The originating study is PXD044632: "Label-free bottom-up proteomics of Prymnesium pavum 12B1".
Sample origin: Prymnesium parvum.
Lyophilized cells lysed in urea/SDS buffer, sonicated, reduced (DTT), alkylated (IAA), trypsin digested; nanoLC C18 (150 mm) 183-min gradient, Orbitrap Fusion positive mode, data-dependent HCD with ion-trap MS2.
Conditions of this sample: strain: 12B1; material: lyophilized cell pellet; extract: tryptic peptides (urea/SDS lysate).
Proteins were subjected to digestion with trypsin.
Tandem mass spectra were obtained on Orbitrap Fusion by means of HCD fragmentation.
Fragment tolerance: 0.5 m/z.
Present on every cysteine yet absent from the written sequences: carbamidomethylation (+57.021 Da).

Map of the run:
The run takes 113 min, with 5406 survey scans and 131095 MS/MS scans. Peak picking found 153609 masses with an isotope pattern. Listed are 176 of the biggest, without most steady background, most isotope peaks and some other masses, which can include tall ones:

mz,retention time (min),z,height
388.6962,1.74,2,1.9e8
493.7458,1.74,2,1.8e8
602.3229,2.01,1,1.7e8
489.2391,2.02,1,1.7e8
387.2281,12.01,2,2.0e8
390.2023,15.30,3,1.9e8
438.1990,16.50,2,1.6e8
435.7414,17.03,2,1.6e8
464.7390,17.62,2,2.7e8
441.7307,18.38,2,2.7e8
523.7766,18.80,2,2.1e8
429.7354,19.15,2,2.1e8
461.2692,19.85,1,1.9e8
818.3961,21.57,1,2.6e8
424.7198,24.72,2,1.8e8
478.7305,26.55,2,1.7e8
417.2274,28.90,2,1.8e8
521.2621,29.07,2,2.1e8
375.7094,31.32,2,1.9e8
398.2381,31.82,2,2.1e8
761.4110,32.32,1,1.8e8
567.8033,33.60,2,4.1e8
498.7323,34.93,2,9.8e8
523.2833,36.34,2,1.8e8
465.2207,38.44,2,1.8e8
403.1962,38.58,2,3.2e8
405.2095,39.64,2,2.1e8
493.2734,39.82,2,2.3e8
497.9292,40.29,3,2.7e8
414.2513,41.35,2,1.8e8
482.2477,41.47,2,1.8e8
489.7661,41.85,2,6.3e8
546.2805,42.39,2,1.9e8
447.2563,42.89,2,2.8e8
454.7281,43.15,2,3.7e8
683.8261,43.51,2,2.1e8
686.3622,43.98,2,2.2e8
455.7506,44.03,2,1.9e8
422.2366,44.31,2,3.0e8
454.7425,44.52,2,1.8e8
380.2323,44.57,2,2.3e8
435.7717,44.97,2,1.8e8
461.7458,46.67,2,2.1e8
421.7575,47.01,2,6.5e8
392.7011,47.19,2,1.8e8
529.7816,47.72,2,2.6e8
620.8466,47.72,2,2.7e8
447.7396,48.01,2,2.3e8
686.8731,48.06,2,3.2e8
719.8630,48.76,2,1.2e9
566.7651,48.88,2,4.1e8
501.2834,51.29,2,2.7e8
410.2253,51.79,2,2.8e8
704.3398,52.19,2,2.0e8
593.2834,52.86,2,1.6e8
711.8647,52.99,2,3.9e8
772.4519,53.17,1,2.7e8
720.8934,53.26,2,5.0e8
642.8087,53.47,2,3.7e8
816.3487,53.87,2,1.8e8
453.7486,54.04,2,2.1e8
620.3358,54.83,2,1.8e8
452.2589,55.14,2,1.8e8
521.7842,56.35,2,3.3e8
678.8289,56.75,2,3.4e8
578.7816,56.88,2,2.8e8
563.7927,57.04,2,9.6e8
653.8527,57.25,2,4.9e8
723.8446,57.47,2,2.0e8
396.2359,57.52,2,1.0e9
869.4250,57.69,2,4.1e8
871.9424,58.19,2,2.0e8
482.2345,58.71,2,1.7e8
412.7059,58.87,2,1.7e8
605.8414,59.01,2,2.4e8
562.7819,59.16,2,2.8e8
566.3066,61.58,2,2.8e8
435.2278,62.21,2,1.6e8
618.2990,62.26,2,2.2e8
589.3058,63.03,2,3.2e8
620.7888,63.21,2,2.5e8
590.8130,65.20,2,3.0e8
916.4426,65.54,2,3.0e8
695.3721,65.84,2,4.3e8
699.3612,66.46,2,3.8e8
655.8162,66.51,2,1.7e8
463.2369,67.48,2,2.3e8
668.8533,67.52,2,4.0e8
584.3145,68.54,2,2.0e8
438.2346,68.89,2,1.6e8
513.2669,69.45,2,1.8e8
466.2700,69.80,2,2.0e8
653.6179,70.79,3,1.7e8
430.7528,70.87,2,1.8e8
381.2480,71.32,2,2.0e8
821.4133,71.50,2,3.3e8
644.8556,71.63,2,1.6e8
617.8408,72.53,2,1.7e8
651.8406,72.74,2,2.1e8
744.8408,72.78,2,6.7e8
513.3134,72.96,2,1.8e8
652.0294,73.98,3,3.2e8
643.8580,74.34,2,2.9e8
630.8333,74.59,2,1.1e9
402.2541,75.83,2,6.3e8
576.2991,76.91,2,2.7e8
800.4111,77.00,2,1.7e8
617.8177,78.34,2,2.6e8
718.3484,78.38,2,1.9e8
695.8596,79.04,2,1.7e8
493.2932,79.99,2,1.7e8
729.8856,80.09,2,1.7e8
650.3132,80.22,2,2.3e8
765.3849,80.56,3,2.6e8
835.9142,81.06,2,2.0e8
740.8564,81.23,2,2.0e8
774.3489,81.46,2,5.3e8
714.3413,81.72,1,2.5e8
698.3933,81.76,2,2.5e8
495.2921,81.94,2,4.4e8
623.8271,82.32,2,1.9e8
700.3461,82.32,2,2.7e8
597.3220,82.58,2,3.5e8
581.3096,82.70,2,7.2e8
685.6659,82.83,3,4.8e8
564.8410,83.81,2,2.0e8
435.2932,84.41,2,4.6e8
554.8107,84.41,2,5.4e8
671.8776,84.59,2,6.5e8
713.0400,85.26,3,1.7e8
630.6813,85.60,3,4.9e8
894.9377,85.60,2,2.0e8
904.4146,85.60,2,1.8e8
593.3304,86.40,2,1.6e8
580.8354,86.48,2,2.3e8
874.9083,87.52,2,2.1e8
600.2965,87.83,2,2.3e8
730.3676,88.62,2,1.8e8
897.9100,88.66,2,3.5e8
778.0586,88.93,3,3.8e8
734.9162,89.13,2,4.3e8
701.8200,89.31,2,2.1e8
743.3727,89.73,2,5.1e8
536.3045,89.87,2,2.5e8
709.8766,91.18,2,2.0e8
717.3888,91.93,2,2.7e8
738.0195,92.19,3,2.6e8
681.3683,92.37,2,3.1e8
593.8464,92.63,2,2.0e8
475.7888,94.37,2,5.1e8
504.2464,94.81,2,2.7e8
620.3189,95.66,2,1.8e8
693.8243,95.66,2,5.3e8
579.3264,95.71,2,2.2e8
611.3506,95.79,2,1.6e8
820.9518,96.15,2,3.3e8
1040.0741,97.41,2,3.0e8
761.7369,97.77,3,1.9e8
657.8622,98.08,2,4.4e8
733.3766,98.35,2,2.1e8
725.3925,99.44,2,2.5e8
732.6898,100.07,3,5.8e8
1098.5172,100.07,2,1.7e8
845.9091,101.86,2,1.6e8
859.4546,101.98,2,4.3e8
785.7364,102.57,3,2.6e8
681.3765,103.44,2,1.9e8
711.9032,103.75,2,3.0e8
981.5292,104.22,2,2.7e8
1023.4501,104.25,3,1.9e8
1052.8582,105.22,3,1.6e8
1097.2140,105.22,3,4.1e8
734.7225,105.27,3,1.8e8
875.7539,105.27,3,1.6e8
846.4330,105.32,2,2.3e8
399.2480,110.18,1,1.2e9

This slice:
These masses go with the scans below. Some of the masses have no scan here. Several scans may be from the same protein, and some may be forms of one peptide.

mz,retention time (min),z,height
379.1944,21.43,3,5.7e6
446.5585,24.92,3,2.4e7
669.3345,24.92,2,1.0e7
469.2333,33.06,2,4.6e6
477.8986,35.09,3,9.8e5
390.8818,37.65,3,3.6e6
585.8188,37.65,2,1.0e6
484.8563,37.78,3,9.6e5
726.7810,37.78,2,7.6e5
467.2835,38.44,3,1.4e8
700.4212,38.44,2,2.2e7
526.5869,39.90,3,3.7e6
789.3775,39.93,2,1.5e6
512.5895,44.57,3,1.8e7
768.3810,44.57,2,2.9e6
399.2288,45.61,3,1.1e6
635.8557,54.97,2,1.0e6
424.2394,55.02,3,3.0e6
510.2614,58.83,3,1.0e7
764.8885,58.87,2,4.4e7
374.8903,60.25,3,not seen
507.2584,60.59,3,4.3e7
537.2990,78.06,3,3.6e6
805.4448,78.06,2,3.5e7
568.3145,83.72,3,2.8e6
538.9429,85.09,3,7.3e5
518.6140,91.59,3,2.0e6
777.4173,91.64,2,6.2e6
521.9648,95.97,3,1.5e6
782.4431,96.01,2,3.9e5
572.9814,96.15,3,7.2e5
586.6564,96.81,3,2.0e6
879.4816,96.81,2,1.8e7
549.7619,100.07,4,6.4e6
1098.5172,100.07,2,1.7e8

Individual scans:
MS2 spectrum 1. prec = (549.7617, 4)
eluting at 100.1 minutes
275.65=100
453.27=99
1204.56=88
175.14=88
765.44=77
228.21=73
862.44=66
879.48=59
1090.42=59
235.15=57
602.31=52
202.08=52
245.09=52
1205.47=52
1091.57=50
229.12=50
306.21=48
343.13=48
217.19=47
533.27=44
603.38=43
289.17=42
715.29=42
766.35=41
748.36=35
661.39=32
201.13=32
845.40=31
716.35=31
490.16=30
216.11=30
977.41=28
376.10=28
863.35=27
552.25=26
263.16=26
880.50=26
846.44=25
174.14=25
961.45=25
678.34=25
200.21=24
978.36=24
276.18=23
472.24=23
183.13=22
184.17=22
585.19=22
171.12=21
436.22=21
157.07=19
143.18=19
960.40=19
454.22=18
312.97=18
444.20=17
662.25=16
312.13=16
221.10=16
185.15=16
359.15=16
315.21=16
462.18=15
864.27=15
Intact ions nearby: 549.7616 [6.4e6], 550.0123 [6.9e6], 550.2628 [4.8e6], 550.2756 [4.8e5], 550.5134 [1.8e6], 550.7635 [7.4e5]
What it could be:
- GGLDFLKDDENINSQPFMR (prob. 99%)
Ions assigned: [(157.07, "y(1)-H2O"), (175.14, "y(1)"), (200.21, "a(3)"), (228.21, "b(3)"), (275.65, "y(4) 2+"), (306.21, "y(2)"), (315.21, "a(4)"), (343.13, "b(4)"), (436.22, "y(3)-NH3"), (453.27, "y(3)"), (454.22, "y(3) M+1"), (472.24, "b(5)-H2O or b(9)-H2O 2+"), (490.16, "b(5)"), (678.34, "y(5)"), (765.44, "y(6)"), (766.35, "y(6) M+1"), (879.48, "y(7)"), (880.50, "y(7) M+1"), (961.45, "b(9)"), (1090.42, "b(10)"), (1091.57, "b(10) M+1"), (1204.56, "b(11)"), (1205.47, "b(11) M+1")]

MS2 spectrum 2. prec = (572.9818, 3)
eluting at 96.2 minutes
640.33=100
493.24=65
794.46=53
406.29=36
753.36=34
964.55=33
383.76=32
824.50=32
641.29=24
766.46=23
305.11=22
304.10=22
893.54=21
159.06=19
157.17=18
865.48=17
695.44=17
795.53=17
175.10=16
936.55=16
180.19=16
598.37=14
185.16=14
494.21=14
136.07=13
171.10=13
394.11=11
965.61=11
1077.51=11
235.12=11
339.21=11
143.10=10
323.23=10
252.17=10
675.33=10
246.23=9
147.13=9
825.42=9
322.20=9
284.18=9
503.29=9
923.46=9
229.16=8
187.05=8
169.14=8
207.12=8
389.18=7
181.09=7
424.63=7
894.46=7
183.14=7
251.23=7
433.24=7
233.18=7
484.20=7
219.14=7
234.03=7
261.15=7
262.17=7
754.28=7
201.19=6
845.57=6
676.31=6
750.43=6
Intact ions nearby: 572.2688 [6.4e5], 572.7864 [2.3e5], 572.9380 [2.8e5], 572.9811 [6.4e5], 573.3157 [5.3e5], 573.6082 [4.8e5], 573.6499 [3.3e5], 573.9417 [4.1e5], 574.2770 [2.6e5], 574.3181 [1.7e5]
What it could be:
- VNLRDPVVALFSGSSR (prob. 99%)
Ions assigned: [(157.17, "y(1)-H2O"), (175.10, "y(1)"), (389.18, "y(4)-NH3"), (406.29, "y(4)"), (493.24, "y(5)"), (494.21, "y(5) M+1"), (598.37, "b(5)"), (640.33, "y(6)"), (641.29, "y(6) M+1"), (695.44, "b(6)"), (753.36, "y(7)"), (754.28, "y(7) M+1"), (766.46, "a(7)"), (794.46, "b(7)"), (795.53, "b(7) M+1"), (824.50, "y(8)"), (825.42, "y(8) M+1"), (893.54, "b(8)"), (894.46, "b(8) M+1"), (923.46, "y(9)"), (964.55, "b(9)"), (965.61, "b(9) M+1"), (1077.51, "b(10)")]

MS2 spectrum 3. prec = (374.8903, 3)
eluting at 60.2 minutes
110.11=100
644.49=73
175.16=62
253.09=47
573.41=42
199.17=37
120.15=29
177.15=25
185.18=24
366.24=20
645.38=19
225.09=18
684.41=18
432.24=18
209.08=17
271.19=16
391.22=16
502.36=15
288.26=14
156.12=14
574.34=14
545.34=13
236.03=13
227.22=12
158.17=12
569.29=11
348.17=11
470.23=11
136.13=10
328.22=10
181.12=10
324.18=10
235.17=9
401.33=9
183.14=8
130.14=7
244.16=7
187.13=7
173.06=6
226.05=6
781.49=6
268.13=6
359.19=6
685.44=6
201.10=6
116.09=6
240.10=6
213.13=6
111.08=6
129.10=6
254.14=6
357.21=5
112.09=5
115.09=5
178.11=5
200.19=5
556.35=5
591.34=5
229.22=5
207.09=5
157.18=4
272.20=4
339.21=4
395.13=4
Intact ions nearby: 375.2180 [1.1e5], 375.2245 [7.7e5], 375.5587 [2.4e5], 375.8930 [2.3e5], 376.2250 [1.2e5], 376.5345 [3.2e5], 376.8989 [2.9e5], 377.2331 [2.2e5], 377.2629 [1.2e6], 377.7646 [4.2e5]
What it could be:
- LLDHAATLLR (prob. 99%)
Ions assigned: [(110.11, "H immonium"), (158.17, "y(1)-NH3"), (175.16, "y(1)"), (199.17, "a(2)"), (227.22, "b(2)"), (271.19, "y(2)-NH3"), (288.26, "y(2)"), (324.18, "b(3)-H2O"), (391.22, "y(7) 2+"), (401.33, "y(3)"), (502.36, "y(4)"), (556.35, "y(5)-NH3"), (573.41, "y(5)"), (574.34, "y(5) M+1"), (644.49, "y(6)"), (645.38, "y(6) M+1"), (781.49, "y(7)")]

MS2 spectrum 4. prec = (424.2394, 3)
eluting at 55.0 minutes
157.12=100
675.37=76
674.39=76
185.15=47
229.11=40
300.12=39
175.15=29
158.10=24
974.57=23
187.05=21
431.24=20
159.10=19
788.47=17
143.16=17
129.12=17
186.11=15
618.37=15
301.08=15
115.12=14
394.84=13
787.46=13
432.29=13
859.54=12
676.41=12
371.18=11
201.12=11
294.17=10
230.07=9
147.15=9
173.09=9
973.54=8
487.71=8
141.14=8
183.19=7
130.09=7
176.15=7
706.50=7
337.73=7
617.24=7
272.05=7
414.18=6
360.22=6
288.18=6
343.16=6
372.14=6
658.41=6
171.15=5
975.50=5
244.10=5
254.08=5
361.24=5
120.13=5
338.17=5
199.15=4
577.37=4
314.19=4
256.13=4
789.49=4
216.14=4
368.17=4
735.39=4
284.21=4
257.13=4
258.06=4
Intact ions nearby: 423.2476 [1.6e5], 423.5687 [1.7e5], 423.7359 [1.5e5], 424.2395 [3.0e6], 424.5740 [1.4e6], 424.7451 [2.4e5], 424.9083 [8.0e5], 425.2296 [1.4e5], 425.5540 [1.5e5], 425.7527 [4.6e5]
What it could be:
- LAIDALGGEAGKR (prob. 99%)
Ions assigned: [(157.12, "a(2) or y(1)-H2O"), (175.15, "y(1)"), (185.15, "b(2)"), (216.14, "y(4) 2+"), (337.73, "y(7) 2+"), (360.22, "y(3)"), (431.24, "y(4)"), (487.71, "y(10) 2+"), (617.24, "y(6)"), (674.39, "y(7)"), (787.46, "y(8)"), (973.54, "y(10)")]

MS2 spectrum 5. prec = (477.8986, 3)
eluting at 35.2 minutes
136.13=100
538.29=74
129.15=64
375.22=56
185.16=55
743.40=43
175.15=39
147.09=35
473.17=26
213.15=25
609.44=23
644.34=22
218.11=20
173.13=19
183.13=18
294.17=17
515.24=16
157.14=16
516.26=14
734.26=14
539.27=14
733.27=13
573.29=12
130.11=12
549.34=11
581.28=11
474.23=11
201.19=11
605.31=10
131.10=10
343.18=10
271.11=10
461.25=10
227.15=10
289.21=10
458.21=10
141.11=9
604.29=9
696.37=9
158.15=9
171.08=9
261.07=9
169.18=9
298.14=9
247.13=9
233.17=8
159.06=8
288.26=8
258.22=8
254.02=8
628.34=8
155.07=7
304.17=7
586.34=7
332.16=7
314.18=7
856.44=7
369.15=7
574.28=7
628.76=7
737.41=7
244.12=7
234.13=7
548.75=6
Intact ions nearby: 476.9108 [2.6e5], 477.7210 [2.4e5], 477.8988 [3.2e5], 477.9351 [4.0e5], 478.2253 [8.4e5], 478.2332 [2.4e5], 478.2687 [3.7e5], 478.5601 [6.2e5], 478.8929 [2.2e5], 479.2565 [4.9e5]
What it could be: no peptide assigned

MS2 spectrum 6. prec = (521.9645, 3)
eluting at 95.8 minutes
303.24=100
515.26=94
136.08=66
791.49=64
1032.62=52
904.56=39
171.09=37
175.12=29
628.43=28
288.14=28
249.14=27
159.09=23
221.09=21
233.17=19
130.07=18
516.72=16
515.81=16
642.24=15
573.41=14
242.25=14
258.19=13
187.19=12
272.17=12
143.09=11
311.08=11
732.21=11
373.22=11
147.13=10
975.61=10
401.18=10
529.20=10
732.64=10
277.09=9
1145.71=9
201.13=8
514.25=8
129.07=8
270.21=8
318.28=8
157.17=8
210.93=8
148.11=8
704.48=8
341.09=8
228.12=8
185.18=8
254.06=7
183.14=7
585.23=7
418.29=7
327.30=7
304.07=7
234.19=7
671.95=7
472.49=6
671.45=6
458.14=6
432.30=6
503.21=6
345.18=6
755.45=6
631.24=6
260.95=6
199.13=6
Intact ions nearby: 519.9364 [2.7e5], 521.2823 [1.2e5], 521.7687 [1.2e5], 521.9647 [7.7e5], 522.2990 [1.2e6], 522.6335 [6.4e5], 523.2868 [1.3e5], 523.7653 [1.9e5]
What it could be:
- IGTFLGALYLPDKR (prob. 99%)
Ions assigned: [(136.08, "Y immonium"), (143.09, "a(2)"), (157.17, "y(1)-H2O"), (171.09, "b(2)"), (175.12, "y(1)"), (258.19, "y(4) 2+"), (272.17, "b(3)"), (303.24, "y(2)"), (401.18, "y(3)-NH3 or b(4)-H2O"), (418.29, "y(3)"), (514.25, "b(5)-H2O"), (515.26, "y(4)"), (573.41, "y(10) 2+"), (628.43, "y(5)"), (755.45, "b(8)-H2O"), (791.49, "y(6)"), (904.56, "y(7)"), (975.61, "y(8)"), (1032.62, "y(9)"), (1145.71, "y(10)")]

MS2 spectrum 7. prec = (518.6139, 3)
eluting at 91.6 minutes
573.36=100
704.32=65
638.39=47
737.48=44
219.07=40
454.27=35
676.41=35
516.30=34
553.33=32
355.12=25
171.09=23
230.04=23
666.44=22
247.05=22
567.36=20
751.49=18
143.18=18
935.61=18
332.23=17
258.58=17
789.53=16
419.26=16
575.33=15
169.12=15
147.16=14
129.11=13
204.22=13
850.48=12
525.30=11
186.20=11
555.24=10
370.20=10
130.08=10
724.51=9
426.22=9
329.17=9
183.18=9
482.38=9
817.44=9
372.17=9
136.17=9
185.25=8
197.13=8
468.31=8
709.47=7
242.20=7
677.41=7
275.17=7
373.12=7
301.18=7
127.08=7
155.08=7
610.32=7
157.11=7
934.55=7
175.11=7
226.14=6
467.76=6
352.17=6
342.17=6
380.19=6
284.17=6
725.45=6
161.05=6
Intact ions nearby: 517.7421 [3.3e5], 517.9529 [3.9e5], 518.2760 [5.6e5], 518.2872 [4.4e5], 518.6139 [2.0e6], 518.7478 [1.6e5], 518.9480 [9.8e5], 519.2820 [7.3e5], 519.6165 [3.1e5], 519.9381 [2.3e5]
What it could be:
- VPAGEVLALMGPSGAGK (prob. 99%)
Ions assigned: [(129.11, "y(1)-H2O"), (147.16, "y(1)"), (169.12, "a(2)"), (186.20, "y(2)-H2O"), (197.13, "b(2)"), (204.22, "y(2)"), (275.17, "y(3)"), (332.23, "y(4)"), (419.26, "y(5)"), (426.22, "a(5) or b(9) 2+"), (454.27, "b(5)"), (482.38, "b(10)-H2O 2+"), (516.30, "y(6)"), (525.30, "a(6)"), (553.33, "b(6)"), (573.36, "y(7)"), (638.39, "a(7)"), (666.44, "b(7)"), (704.32, "y(8) or b(16) 2+"), (737.48, "b(8)"), (817.44, "y(9)"), (850.48, "b(9)")]

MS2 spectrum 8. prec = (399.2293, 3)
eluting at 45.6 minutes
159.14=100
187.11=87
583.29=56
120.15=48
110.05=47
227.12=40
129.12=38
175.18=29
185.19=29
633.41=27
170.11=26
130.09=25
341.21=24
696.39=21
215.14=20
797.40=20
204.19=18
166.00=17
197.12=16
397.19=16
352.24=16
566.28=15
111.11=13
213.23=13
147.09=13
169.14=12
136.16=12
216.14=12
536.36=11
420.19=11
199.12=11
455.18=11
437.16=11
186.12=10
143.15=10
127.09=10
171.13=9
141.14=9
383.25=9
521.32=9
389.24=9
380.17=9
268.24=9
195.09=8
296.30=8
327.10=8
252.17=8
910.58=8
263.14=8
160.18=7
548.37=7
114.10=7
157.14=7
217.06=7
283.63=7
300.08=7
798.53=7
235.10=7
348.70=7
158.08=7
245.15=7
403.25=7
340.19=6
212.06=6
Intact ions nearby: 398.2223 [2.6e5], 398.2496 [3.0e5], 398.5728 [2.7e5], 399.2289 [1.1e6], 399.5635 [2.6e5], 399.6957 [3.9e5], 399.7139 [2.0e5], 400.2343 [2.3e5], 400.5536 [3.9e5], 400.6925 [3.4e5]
What it could be:
- VSVLTLGANHGK (prob. 99%)
Ions assigned: [(110.05, "H immonium"), (129.12, "y(1)-H2O"), (147.09, "y(1)"), (159.14, "a(2)"), (169.14, "b(2)-H2O"), (187.11, "b(2)"), (204.19, "y(2)"), (268.24, "b(3)-H2O"), (341.21, "y(3)"), (348.70, "y(7) 2+"), (455.18, "y(4)"), (566.28, "y(6)-NH3"), (583.29, "y(6)"), (696.39, "y(7)"), (797.40, "y(8)"), (798.53, "y(8) M+1"), (910.58, "y(9)")]

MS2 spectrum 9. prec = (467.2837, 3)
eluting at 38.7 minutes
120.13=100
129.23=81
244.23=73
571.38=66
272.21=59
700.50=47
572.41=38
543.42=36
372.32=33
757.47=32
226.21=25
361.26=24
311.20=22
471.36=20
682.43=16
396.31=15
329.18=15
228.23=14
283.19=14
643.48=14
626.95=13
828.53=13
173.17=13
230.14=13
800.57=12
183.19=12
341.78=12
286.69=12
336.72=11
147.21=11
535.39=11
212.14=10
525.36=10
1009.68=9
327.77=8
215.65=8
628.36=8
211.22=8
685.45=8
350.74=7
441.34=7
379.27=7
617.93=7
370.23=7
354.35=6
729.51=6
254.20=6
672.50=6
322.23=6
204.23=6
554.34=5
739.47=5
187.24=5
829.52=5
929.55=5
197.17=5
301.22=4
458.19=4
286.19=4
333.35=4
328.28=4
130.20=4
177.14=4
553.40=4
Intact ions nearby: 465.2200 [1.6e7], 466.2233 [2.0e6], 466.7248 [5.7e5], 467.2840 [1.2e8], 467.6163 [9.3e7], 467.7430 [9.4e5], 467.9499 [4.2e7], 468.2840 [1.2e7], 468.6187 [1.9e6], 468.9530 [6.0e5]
What it could be:
- YGRPLLGATVKPK (prob. 99%)
Ions assigned: [(129.23, "y(1)-H2O"), (147.21, "y(1)"), (226.21, "y(2)-H2O"), (244.23, "y(2)"), (272.21, "y(8) 3+"), (286.69, "y(5) 2+"), (322.23, "y(6) 2+"), (341.78, "b(6)-H2O 2+ or y(7)-H2O 2+"), (354.35, "y(3)-H2O"), (370.23, "b(7)-H2O 2+"), (372.32, "y(3)"), (379.27, "b(7) 2+"), (471.36, "y(4)"), (554.34, "y(5)-H2O"), (572.41, "y(5)"), (643.48, "y(6)"), (700.50, "y(7) or b(6)"), (739.47, "b(7)-H2O"), (757.47, "b(7)"), (828.53, "b(8)"), (829.52, "b(8) M+1"), (929.55, "b(9)")]

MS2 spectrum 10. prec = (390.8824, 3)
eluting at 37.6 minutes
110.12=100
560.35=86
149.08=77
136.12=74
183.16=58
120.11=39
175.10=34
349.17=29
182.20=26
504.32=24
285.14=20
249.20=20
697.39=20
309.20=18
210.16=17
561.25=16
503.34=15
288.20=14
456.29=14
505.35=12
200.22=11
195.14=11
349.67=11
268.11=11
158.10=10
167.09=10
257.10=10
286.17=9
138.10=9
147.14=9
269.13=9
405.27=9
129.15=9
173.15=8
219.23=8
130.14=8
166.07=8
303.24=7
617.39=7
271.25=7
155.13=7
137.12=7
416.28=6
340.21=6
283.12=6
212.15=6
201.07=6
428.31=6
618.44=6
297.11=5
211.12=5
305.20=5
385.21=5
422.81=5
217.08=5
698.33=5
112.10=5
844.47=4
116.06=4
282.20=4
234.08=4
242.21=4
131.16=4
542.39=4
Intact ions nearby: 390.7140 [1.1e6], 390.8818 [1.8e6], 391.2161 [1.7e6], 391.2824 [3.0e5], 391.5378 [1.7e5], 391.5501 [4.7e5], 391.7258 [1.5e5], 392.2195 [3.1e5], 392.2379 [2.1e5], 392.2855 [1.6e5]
What it could be:
- QVVFHGSLQR (prob. 99%)
Ions assigned: [(110.12, "H immonium"), (120.11, "F immonium"), (158.10, "y(1)-NH3"), (175.10, "y(1)"), (200.22, "a(2)"), (210.16, "b(2)-H2O"), (285.14, "y(2)-H2O"), (303.24, "y(2)"), (309.20, "b(3)-H2O"), (349.17, "y(6) 2+"), (416.28, "y(3)"), (422.81, "y(7) 2+"), (456.29, "b(4)-H2O"), (503.34, "y(4)"), (560.35, "y(5)"), (561.25, "y(5) M+1"), (697.39, "y(6)"), (698.33, "y(6) M+1"), (844.47, "y(7)")]

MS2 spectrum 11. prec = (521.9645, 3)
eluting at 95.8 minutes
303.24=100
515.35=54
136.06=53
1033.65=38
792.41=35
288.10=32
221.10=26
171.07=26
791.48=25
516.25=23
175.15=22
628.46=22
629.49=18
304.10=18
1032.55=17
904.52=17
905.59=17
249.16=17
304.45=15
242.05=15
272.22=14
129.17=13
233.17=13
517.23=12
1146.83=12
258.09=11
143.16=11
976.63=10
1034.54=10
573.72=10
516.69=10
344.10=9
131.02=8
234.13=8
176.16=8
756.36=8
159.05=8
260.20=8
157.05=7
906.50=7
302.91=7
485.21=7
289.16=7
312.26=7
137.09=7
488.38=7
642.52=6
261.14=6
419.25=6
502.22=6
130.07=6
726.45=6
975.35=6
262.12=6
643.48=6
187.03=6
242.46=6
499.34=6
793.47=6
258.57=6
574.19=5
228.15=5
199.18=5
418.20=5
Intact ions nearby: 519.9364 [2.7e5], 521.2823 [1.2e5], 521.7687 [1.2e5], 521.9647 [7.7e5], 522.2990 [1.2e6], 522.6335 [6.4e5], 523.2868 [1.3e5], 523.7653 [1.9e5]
The same precursor as scan 6 and at about the same time. Shared peaks include that scan's y(2), y(3), y(4), y(4) 2+, y(5), y(6), y(7) and y(9).
What it could be:
- IGTFLGALYLPDKR (prob. 99%)
Ions assigned: [(136.06, "Y immonium"), (143.16, "a(2)"), (157.05, "y(1)-H2O"), (171.07, "b(2)"), (175.15, "y(1)"), (258.09, "y(4) 2+"), (272.22, "b(3)"), (303.24, "y(2)"), (418.20, "y(3)"), (419.25, "b(4)"), (488.38, "y(8) 2+"), (515.35, "y(4)"), (516.25, "y(4) M+1"), (573.72, "b(11) 2+ or y(10) 2+"), (628.46, "y(5)"), (791.48, "y(6)"), (904.52, "y(7)"), (1032.55, "y(9)"), (1146.83, "b(11)")]

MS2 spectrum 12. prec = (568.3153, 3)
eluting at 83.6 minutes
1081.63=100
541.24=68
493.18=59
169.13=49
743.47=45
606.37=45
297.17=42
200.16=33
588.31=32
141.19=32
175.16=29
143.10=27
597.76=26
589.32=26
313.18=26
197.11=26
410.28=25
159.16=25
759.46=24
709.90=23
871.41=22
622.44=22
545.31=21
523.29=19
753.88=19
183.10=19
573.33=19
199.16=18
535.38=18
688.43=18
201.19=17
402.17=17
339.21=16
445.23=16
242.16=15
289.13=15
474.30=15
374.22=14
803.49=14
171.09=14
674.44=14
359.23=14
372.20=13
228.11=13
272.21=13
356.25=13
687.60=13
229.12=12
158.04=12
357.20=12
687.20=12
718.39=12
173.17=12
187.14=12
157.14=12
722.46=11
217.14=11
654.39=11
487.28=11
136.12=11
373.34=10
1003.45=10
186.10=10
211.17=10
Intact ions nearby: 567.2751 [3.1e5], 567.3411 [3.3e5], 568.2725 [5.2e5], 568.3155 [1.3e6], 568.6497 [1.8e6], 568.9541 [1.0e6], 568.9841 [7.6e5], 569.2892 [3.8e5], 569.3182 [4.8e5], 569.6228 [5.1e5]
What it could be:
- VPAQLLPLQHLACSR (prob. 99%)
Ions assigned: [(157.14, "y(1)-H2O"), (169.13, "a(2)"), (175.16, "y(1)"), (197.11, "b(2)"), (372.20, "y(6) 2+"), (493.18, "y(4)"), (541.24, "y(9) 2+"), (588.31, "y(5)-H2O"), (597.76, "y(10) 2+"), (606.37, "y(5)"), (622.44, "b(6)"), (654.39, "y(11) 2+"), (718.39, "y(12) 2+"), (743.47, "y(6)"), (753.88, "y(13) 2+"), (871.41, "y(7)"), (1081.63, "y(9)")]

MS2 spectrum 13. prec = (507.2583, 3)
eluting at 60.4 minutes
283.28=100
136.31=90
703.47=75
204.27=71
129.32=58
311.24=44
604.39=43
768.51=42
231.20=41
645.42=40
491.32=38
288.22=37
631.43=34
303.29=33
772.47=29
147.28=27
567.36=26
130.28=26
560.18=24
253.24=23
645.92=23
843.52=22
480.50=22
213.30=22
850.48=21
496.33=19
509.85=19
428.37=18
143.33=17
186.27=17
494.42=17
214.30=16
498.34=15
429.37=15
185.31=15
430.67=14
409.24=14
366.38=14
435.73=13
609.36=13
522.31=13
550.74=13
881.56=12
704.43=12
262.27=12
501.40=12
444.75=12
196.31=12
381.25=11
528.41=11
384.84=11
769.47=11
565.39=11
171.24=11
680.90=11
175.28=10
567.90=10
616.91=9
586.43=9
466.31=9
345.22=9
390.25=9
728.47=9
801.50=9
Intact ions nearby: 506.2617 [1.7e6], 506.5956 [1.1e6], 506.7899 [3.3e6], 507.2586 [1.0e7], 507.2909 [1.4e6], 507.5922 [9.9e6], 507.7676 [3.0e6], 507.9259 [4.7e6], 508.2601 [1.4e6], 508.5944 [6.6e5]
What it could be:
- [Formyl]-MAGVDHIHAGTVVGK (prob. 80%)
- other (prob. 20%)
Ions assigned: [(147.28, "y(1)"), (204.27, "y(2)"), (231.20, "b(2)"), (288.22, "b(3)"), (303.29, "y(3)"), (384.84, "y(8) 2+"), (567.36, "y(11) 2+"), (609.36, "b(12) 2+"), (616.91, "y(12) 2+"), (631.43, "y(7)"), (645.42, "y(13) 2+"), (680.90, "y(14) 2+"), (768.51, "y(8)"), (769.47, "y(8) M+1"), (881.56, "y(9)")]

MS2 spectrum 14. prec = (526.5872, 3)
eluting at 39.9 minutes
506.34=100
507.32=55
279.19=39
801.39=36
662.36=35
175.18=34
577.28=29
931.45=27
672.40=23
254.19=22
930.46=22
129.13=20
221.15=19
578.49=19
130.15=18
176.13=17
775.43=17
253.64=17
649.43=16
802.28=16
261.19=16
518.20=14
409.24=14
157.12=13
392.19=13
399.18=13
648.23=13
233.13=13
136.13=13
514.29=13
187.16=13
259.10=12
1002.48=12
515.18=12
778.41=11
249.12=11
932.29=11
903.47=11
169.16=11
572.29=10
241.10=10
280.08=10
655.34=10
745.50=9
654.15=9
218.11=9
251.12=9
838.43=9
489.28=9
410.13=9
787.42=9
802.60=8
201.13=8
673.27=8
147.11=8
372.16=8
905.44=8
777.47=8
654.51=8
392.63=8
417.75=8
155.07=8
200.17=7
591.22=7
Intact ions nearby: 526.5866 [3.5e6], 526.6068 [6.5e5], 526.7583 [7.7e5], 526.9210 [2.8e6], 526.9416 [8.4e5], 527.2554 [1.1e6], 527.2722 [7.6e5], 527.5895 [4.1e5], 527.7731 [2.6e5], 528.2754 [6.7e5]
What it could be:
- RLEDGTEEAAPYAR (prob. 99%)
Ions assigned: [(129.13, "a(1)"), (136.13, "Y immonium"), (157.12, "y(1)-H2O"), (175.18, "y(1)"), (200.17, "b(3) 2+"), (253.64, "y(4) 2+"), (392.19, "y(3)-NH3 or b(7)-H2O 2+"), (399.18, "b(3)"), (409.24, "y(3)"), (489.28, "y(4)-NH3"), (506.34, "y(4)"), (514.29, "b(4)"), (577.28, "y(5)"), (672.40, "b(6)"), (673.27, "b(6) M+1"), (777.47, "y(7)"), (801.39, "b(7)"), (802.28, "b(7) M+1"), (930.46, "b(8)")]

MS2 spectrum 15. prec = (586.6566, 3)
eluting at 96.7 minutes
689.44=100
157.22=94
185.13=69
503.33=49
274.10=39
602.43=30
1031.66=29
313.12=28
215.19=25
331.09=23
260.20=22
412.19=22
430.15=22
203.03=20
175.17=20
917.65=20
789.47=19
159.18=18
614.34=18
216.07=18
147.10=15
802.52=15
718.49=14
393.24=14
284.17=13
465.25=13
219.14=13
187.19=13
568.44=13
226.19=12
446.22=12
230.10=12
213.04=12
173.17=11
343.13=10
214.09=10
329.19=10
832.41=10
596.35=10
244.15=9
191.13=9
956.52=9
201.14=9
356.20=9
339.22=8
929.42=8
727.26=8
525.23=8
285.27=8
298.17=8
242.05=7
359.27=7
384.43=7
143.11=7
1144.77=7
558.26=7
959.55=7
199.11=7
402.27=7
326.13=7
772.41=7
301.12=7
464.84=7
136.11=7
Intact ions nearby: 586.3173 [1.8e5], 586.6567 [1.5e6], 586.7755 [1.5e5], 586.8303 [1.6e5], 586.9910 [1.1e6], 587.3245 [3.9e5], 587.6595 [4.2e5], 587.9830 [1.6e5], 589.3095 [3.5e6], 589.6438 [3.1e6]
What it could be:
- AIVDSQINDLSVGSVLK (prob. 99%)
Ions assigned: [(147.10, "y(1)"), (157.22, "a(2)"), (185.13, "b(2)"), (260.20, "y(2)"), (284.17, "b(3)"), (359.27, "y(3)"), (446.22, "y(4)"), (503.33, "y(5)"), (596.35, "b(6)-H2O"), (602.43, "y(6)"), (614.34, "b(6)"), (689.44, "y(7)"), (802.52, "y(8)"), (917.65, "y(9)"), (956.52, "b(9)"), (1031.66, "y(10)"), (1144.77, "y(11)")]

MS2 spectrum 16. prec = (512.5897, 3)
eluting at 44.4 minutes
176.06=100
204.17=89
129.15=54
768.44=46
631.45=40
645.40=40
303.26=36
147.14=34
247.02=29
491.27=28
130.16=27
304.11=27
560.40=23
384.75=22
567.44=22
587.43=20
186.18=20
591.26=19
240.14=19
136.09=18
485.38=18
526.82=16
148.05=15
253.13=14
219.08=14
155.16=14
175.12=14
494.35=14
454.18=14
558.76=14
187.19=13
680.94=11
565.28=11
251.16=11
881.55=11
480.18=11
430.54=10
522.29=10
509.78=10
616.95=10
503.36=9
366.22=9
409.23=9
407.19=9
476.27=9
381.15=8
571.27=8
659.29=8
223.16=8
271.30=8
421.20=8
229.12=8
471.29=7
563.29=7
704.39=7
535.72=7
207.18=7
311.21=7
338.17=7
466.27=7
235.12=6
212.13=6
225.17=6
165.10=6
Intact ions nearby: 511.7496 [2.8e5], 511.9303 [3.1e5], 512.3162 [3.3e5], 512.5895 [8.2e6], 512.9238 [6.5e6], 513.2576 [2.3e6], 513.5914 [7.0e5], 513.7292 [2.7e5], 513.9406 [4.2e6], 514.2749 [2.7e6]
What it could be:
- [Formyl]-M[Oxidation]AGVDHIHAGTVVGK (prob. 90%)
Ions assigned: [(129.15, "y(1)-H2O"), (147.14, "y(1)"), (176.06, "b(1)"), (186.18, "y(2)-H2O"), (204.17, "y(2)"), (219.08, "a(2)"), (229.12, "b(2)-H2O"), (247.02, "b(2)"), (303.26, "y(3)"), (384.75, "y(8) 2+ or b(7) 2+"), (485.38, "y(5)-H2O"), (503.36, "y(5)"), (509.78, "y(10) 2+"), (560.40, "y(6)"), (567.44, "y(11) 2+"), (616.95, "y(12) 2+"), (631.45, "y(7)"), (645.40, "y(13) 2+"), (680.94, "y(14) 2+"), (768.44, "y(8)"), (881.55, "y(9)")]

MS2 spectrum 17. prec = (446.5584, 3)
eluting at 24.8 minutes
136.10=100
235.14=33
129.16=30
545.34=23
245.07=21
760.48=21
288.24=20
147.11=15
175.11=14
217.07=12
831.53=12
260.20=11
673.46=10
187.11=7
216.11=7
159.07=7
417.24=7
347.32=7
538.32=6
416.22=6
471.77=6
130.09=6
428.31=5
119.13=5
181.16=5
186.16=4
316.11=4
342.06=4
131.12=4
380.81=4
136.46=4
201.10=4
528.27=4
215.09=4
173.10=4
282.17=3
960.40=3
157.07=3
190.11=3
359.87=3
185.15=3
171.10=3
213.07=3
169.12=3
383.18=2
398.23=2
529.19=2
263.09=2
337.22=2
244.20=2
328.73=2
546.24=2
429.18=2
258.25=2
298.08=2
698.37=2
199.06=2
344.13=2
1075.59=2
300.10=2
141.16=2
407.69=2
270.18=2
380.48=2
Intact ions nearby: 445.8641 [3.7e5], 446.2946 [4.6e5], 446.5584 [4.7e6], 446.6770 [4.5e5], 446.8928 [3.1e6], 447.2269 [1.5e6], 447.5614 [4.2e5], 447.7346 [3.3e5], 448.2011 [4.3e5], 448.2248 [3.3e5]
What it could be:
- YVDEASKQEIR (prob. 99%)
Ions assigned: [(136.10, "Y immonium"), (175.11, "y(1)"), (235.14, "a(2)"), (245.07, "b(2)-H2O"), (263.09, "b(2)"), (270.18, "y(2)-H2O"), (288.24, "y(2)"), (337.22, "y(5) 2+"), (380.81, "y(6) 2+"), (416.22, "y(7) 2+"), (417.24, "y(3)"), (528.27, "y(4)-NH3"), (538.32, "y(9) 2+"), (545.34, "y(4)"), (546.24, "y(4) M+1"), (673.46, "y(5)"), (760.48, "y(6)"), (831.53, "y(7)"), (1075.59, "y(9)")]

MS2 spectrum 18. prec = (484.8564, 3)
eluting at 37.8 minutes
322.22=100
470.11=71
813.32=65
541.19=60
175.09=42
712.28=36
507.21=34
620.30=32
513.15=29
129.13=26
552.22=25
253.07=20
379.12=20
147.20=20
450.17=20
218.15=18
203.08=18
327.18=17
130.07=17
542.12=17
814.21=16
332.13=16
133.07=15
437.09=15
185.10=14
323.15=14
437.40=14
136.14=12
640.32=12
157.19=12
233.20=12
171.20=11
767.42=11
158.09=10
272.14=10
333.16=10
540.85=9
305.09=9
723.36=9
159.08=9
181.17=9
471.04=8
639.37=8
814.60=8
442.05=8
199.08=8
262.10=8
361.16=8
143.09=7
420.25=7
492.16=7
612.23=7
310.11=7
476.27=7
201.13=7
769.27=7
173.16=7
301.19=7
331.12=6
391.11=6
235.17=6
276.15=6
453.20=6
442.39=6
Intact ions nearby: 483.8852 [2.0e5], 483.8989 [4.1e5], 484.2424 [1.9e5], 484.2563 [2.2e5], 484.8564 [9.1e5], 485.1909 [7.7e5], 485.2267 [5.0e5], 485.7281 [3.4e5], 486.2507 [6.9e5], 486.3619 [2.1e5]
What it could be:
- HDGCAVTCDDFR (prob. 99%)
Ions assigned: [(175.09, "y(1)"), (253.07, "b(2)"), (310.11, "b(3)"), (322.22, "y(2)"), (420.25, "y(3)-NH3"), (437.09, "y(3)"), (470.11, "b(4)"), (471.04, "b(4) M+1"), (492.16, "y(8) 2+"), (513.15, "a(5)"), (541.19, "b(5)"), (542.12, "b(5) M+1"), (552.22, "y(4)"), (640.32, "b(6)"), (712.28, "y(5)"), (813.32, "y(6)"), (814.21, "y(6) M+1")]

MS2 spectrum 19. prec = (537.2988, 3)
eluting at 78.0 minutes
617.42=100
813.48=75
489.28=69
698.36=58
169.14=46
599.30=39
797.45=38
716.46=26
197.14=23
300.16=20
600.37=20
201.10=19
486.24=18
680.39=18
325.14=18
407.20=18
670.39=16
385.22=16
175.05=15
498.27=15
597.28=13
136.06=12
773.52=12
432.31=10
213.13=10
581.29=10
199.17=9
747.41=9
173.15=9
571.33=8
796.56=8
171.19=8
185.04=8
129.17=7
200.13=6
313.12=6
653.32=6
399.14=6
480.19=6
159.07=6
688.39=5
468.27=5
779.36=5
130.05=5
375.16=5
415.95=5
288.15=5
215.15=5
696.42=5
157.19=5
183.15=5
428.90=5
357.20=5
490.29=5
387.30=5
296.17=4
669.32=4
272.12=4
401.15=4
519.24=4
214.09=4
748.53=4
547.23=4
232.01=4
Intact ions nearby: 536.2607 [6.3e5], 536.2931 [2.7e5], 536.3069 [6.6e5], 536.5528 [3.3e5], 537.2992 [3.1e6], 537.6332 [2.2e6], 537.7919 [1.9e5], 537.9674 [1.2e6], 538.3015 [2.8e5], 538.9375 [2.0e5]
What it could be:
- TPTGELVVPVQGGSLR (prob. 99%)
Ions assigned: [(171.19, "a(2)"), (175.05, "y(1)"), (199.17, "b(2)"), (272.12, "a(3)"), (288.15, "y(2)"), (300.16, "b(3)"), (375.16, "y(3)"), (407.20, "y(8) 2+"), (432.31, "y(4)"), (468.27, "b(5)-H2O"), (486.24, "b(5)"), (489.28, "y(5)"), (490.29, "y(5) M+1"), (571.33, "a(6)"), (599.30, "b(6)"), (600.37, "b(6) M+1"), (617.42, "y(6)"), (670.39, "a(7)"), (680.39, "b(7)-H2O"), (698.36, "b(7)"), (716.46, "y(7)"), (797.45, "b(8)"), (813.48, "y(8)")]

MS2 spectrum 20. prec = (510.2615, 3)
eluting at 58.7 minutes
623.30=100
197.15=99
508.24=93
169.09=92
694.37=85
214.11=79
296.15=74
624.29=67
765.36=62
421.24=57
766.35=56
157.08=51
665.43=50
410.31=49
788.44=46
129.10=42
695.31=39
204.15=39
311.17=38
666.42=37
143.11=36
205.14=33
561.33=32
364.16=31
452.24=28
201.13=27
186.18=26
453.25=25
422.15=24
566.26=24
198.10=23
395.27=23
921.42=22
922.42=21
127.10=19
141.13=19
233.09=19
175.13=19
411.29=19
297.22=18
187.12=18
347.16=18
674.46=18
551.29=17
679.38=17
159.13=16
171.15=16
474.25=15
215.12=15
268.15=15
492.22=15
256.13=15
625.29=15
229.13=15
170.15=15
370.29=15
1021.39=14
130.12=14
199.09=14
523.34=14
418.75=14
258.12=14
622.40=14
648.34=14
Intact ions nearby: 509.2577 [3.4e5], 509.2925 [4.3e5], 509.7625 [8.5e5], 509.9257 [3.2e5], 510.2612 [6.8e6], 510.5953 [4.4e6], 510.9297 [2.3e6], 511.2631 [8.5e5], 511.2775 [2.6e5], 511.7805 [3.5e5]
What it could be:
- VNPVVVGVAADSGCGK (prob. 99%)
Ions assigned: [(129.10, "y(1)-H2O"), (186.18, "a(2) or y(2)-H2O"), (197.15, "b(2)-NH3"), (204.15, "y(2)"), (214.11, "b(2)"), (311.17, "b(3)"), (347.16, "y(3)-NH3"), (364.16, "y(3)"), (410.31, "b(4)"), (411.29, "b(4) M+1"), (418.75, "b(9) 2+"), (421.24, "y(4)"), (452.24, "y(10)-H2O 2+"), (508.24, "y(5)"), (551.29, "y(12)-H2O 2+"), (623.30, "y(6)"), (665.43, "b(7)"), (694.37, "y(7)"), (695.31, "y(7) M+1"), (765.36, "y(8)"), (921.42, "y(10)")]

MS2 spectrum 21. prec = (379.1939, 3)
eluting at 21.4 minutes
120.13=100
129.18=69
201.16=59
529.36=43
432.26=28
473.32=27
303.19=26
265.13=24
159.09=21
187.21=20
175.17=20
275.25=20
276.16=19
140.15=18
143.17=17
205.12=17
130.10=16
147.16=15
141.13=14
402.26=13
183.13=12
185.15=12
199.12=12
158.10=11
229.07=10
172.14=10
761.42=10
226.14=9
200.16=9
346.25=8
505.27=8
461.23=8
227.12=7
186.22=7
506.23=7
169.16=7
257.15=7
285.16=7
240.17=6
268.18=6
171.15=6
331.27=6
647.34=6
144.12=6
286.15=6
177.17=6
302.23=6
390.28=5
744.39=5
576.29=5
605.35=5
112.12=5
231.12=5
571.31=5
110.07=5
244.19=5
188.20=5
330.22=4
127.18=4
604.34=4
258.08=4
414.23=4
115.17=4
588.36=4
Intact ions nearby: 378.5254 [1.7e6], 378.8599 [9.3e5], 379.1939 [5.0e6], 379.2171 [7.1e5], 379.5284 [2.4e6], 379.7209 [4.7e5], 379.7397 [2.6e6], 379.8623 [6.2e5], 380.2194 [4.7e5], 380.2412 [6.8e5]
What it could be:
- FGAVNADDAKK (prob. 99%)
Ions assigned: [(120.13, "F immonium"), (129.18, "y(1)-H2O"), (147.16, "y(1)"), (177.17, "a(2)"), (205.12, "b(2)"), (275.25, "y(2)"), (346.25, "y(3)"), (461.23, "y(4)"), (576.29, "y(5)"), (647.34, "y(6)"), (761.42, "y(7)")]

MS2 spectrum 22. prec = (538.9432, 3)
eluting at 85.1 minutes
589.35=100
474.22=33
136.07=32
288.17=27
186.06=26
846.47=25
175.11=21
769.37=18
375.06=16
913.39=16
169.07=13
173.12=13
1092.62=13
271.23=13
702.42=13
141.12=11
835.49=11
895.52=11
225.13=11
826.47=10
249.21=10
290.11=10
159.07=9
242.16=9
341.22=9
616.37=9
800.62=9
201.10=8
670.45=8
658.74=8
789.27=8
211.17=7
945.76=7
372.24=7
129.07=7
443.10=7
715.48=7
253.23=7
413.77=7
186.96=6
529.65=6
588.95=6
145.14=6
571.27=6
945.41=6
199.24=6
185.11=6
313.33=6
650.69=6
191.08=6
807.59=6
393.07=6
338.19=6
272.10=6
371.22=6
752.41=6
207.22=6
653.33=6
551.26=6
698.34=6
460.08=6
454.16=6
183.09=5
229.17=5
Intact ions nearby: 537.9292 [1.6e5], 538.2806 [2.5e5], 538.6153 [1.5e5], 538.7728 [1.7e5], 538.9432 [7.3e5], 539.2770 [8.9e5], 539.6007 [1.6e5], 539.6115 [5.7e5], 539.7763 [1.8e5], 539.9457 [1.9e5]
What it could be:
- ANLSHFVGSIDGELR (prob. 99%)
Ions assigned: [(169.07, "b(2)-NH3"), (175.11, "y(1)"), (186.06, "b(2)"), (271.23, "a(3) or y(2)-NH3"), (288.17, "y(2)"), (413.77, "b(8) 2+"), (474.22, "y(4)"), (589.35, "y(5)"), (653.33, "b(6)-NH3"), (658.74, "y(12) 2+"), (670.45, "b(6)"), (702.42, "y(6)"), (715.48, "y(13) 2+"), (769.37, "b(7)"), (789.27, "y(7)"), (826.47, "b(8)"), (846.47, "y(8)"), (895.52, "b(9)-H2O"), (913.39, "b(9)"), (945.41, "y(9)"), (1092.62, "y(10)")]

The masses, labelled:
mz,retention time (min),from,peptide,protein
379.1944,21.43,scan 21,FGAVNADDAKK,Thioredoxin domain-containing protein (A0AB34K0E3)
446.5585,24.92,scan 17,YVDEASKQEIR,40S ribosomal protein S16 (A0AB34J7Y0)
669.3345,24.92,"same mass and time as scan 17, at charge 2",YVDEASKQEIR,40S ribosomal protein S16 (A0AB34J7Y0)
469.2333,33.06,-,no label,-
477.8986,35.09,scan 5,no label,-
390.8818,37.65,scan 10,QVVFHGSLQR,PH domain-containing protein (A0AB34IZV7)
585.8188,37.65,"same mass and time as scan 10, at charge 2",QVVFHGSLQR,PH domain-containing protein (A0AB34IZV7)
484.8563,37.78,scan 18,HDGCAVTCDDFR,Aminopeptidase N (A0AB34IX24)
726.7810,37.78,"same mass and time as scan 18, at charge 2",HDGCAVTCDDFR,Aminopeptidase N (A0AB34IX24)
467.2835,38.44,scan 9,YGRPLLGATVKPK,rbcL
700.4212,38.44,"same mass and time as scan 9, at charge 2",YGRPLLGATVKPK,rbcL
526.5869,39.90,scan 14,RLEDGTEEAAPYAR,Uncharacterized protein (A0AB34IIR4)
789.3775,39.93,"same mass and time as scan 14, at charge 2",RLEDGTEEAAPYAR,Uncharacterized protein (A0AB34IIR4)
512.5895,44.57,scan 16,[Formyl]-M[Oxidation]AGVDHIHAGTVVGK,rbcL
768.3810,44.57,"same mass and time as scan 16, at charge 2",[Formyl]-M[Oxidation]AGVDHIHAGTVVGK,rbcL
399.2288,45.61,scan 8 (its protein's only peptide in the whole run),VSVLTLGANHGK,Glycosyltransferase 2-like domain-containing protein (A0AB34IEZ1) (rests on one peptide)
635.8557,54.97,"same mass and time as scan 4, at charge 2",LAIDALGGEAGKR,enoyl-[acyl-carrier-protein] reductase (A0AB34J974)
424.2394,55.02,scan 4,LAIDALGGEAGKR,enoyl-[acyl-carrier-protein] reductase (A0AB34J974)
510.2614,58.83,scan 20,VNPVVVGVAADSGCGK,PRK
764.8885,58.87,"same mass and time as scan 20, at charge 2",VNPVVVGVAADSGCGK,PRK
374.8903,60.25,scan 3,LLDHAATLLR,NADPH-dependent FMN reductase-like domain-containing protein (A0AB34J3X6)
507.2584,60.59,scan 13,[Formyl]-MAGVDHIHAGTVVGK (uncertain),"rbcL, if the peptide is right"
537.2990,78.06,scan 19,TPTGELVVPVQGGSLR,Beta-mannosidase (A0AB34JNK7)
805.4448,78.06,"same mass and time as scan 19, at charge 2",TPTGELVVPVQGGSLR,Beta-mannosidase (A0AB34JNK7)
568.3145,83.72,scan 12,VPAQLLPLQHLACSR,enoyl-[acyl-carrier-protein] reductase (A0AB34J974)
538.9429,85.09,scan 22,ANLSHFVGSIDGELR,Protein kinase domain-containing protein (A0AB34J4I5)
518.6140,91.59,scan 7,VPAGEVLALMGPSGAGK,ABC transporter domain-containing protein (A0AB34IN09)
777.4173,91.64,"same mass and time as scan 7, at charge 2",VPAGEVLALMGPSGAGK,ABC transporter domain-containing protein (A0AB34IN09)
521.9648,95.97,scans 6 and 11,IGTFLGALYLPDKR,Uncharacterized protein (A0AB34IIR4)
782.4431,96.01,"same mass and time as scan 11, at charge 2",IGTFLGALYLPDKR,Uncharacterized protein (A0AB34IIR4)
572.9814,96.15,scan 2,VNLRDPVVALFSGSSR,NADPH-dependent FMN reductase-like domain-containing protein (A0AB34J3X6)
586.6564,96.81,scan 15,AIVDSQINDLSVGSVLK,S1 motif domain-containing protein (A0AB34IJT1)
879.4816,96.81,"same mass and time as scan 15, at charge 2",AIVDSQINDLSVGSVLK,S1 motif domain-containing protein (A0AB34IJT1)
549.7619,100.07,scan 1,GGLDFLKDDENINSQPFMR,rbcL
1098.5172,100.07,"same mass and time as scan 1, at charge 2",GGLDFLKDDENINSQPFMR,rbcL

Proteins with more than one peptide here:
- Scans 1, 9 and 16: 3 peptides of Ribulose bisphosphate carboxylase large chain (rbcL, Q9GFX2). These scans cover residues 140-152, 170-188 and 294-308 of its 459 residues. Scan 13 may belong here too.
- Scans 2 and 3: 2 peptides of NADPH-dependent FMN reductase-like domain-containing protein (AB1Y20_005641, A0AB34J3X6). These scans cover residues 3-18 and 26-35 of its 233 residues.
- Scans 4 and 12: 2 peptides of enoyl-[acyl-carrier-protein] reductase (AB1Y20_004257, A0AB34J974). These scans cover residues 296-310 and 401-413 of its 654 residues.
- Scans 6, 11 and 14: 2 peptides of Uncharacterized protein (AB1Y20_012749, A0AB34IIR4). These scans cover residues 208-221 and 561-574 of its 883 residues.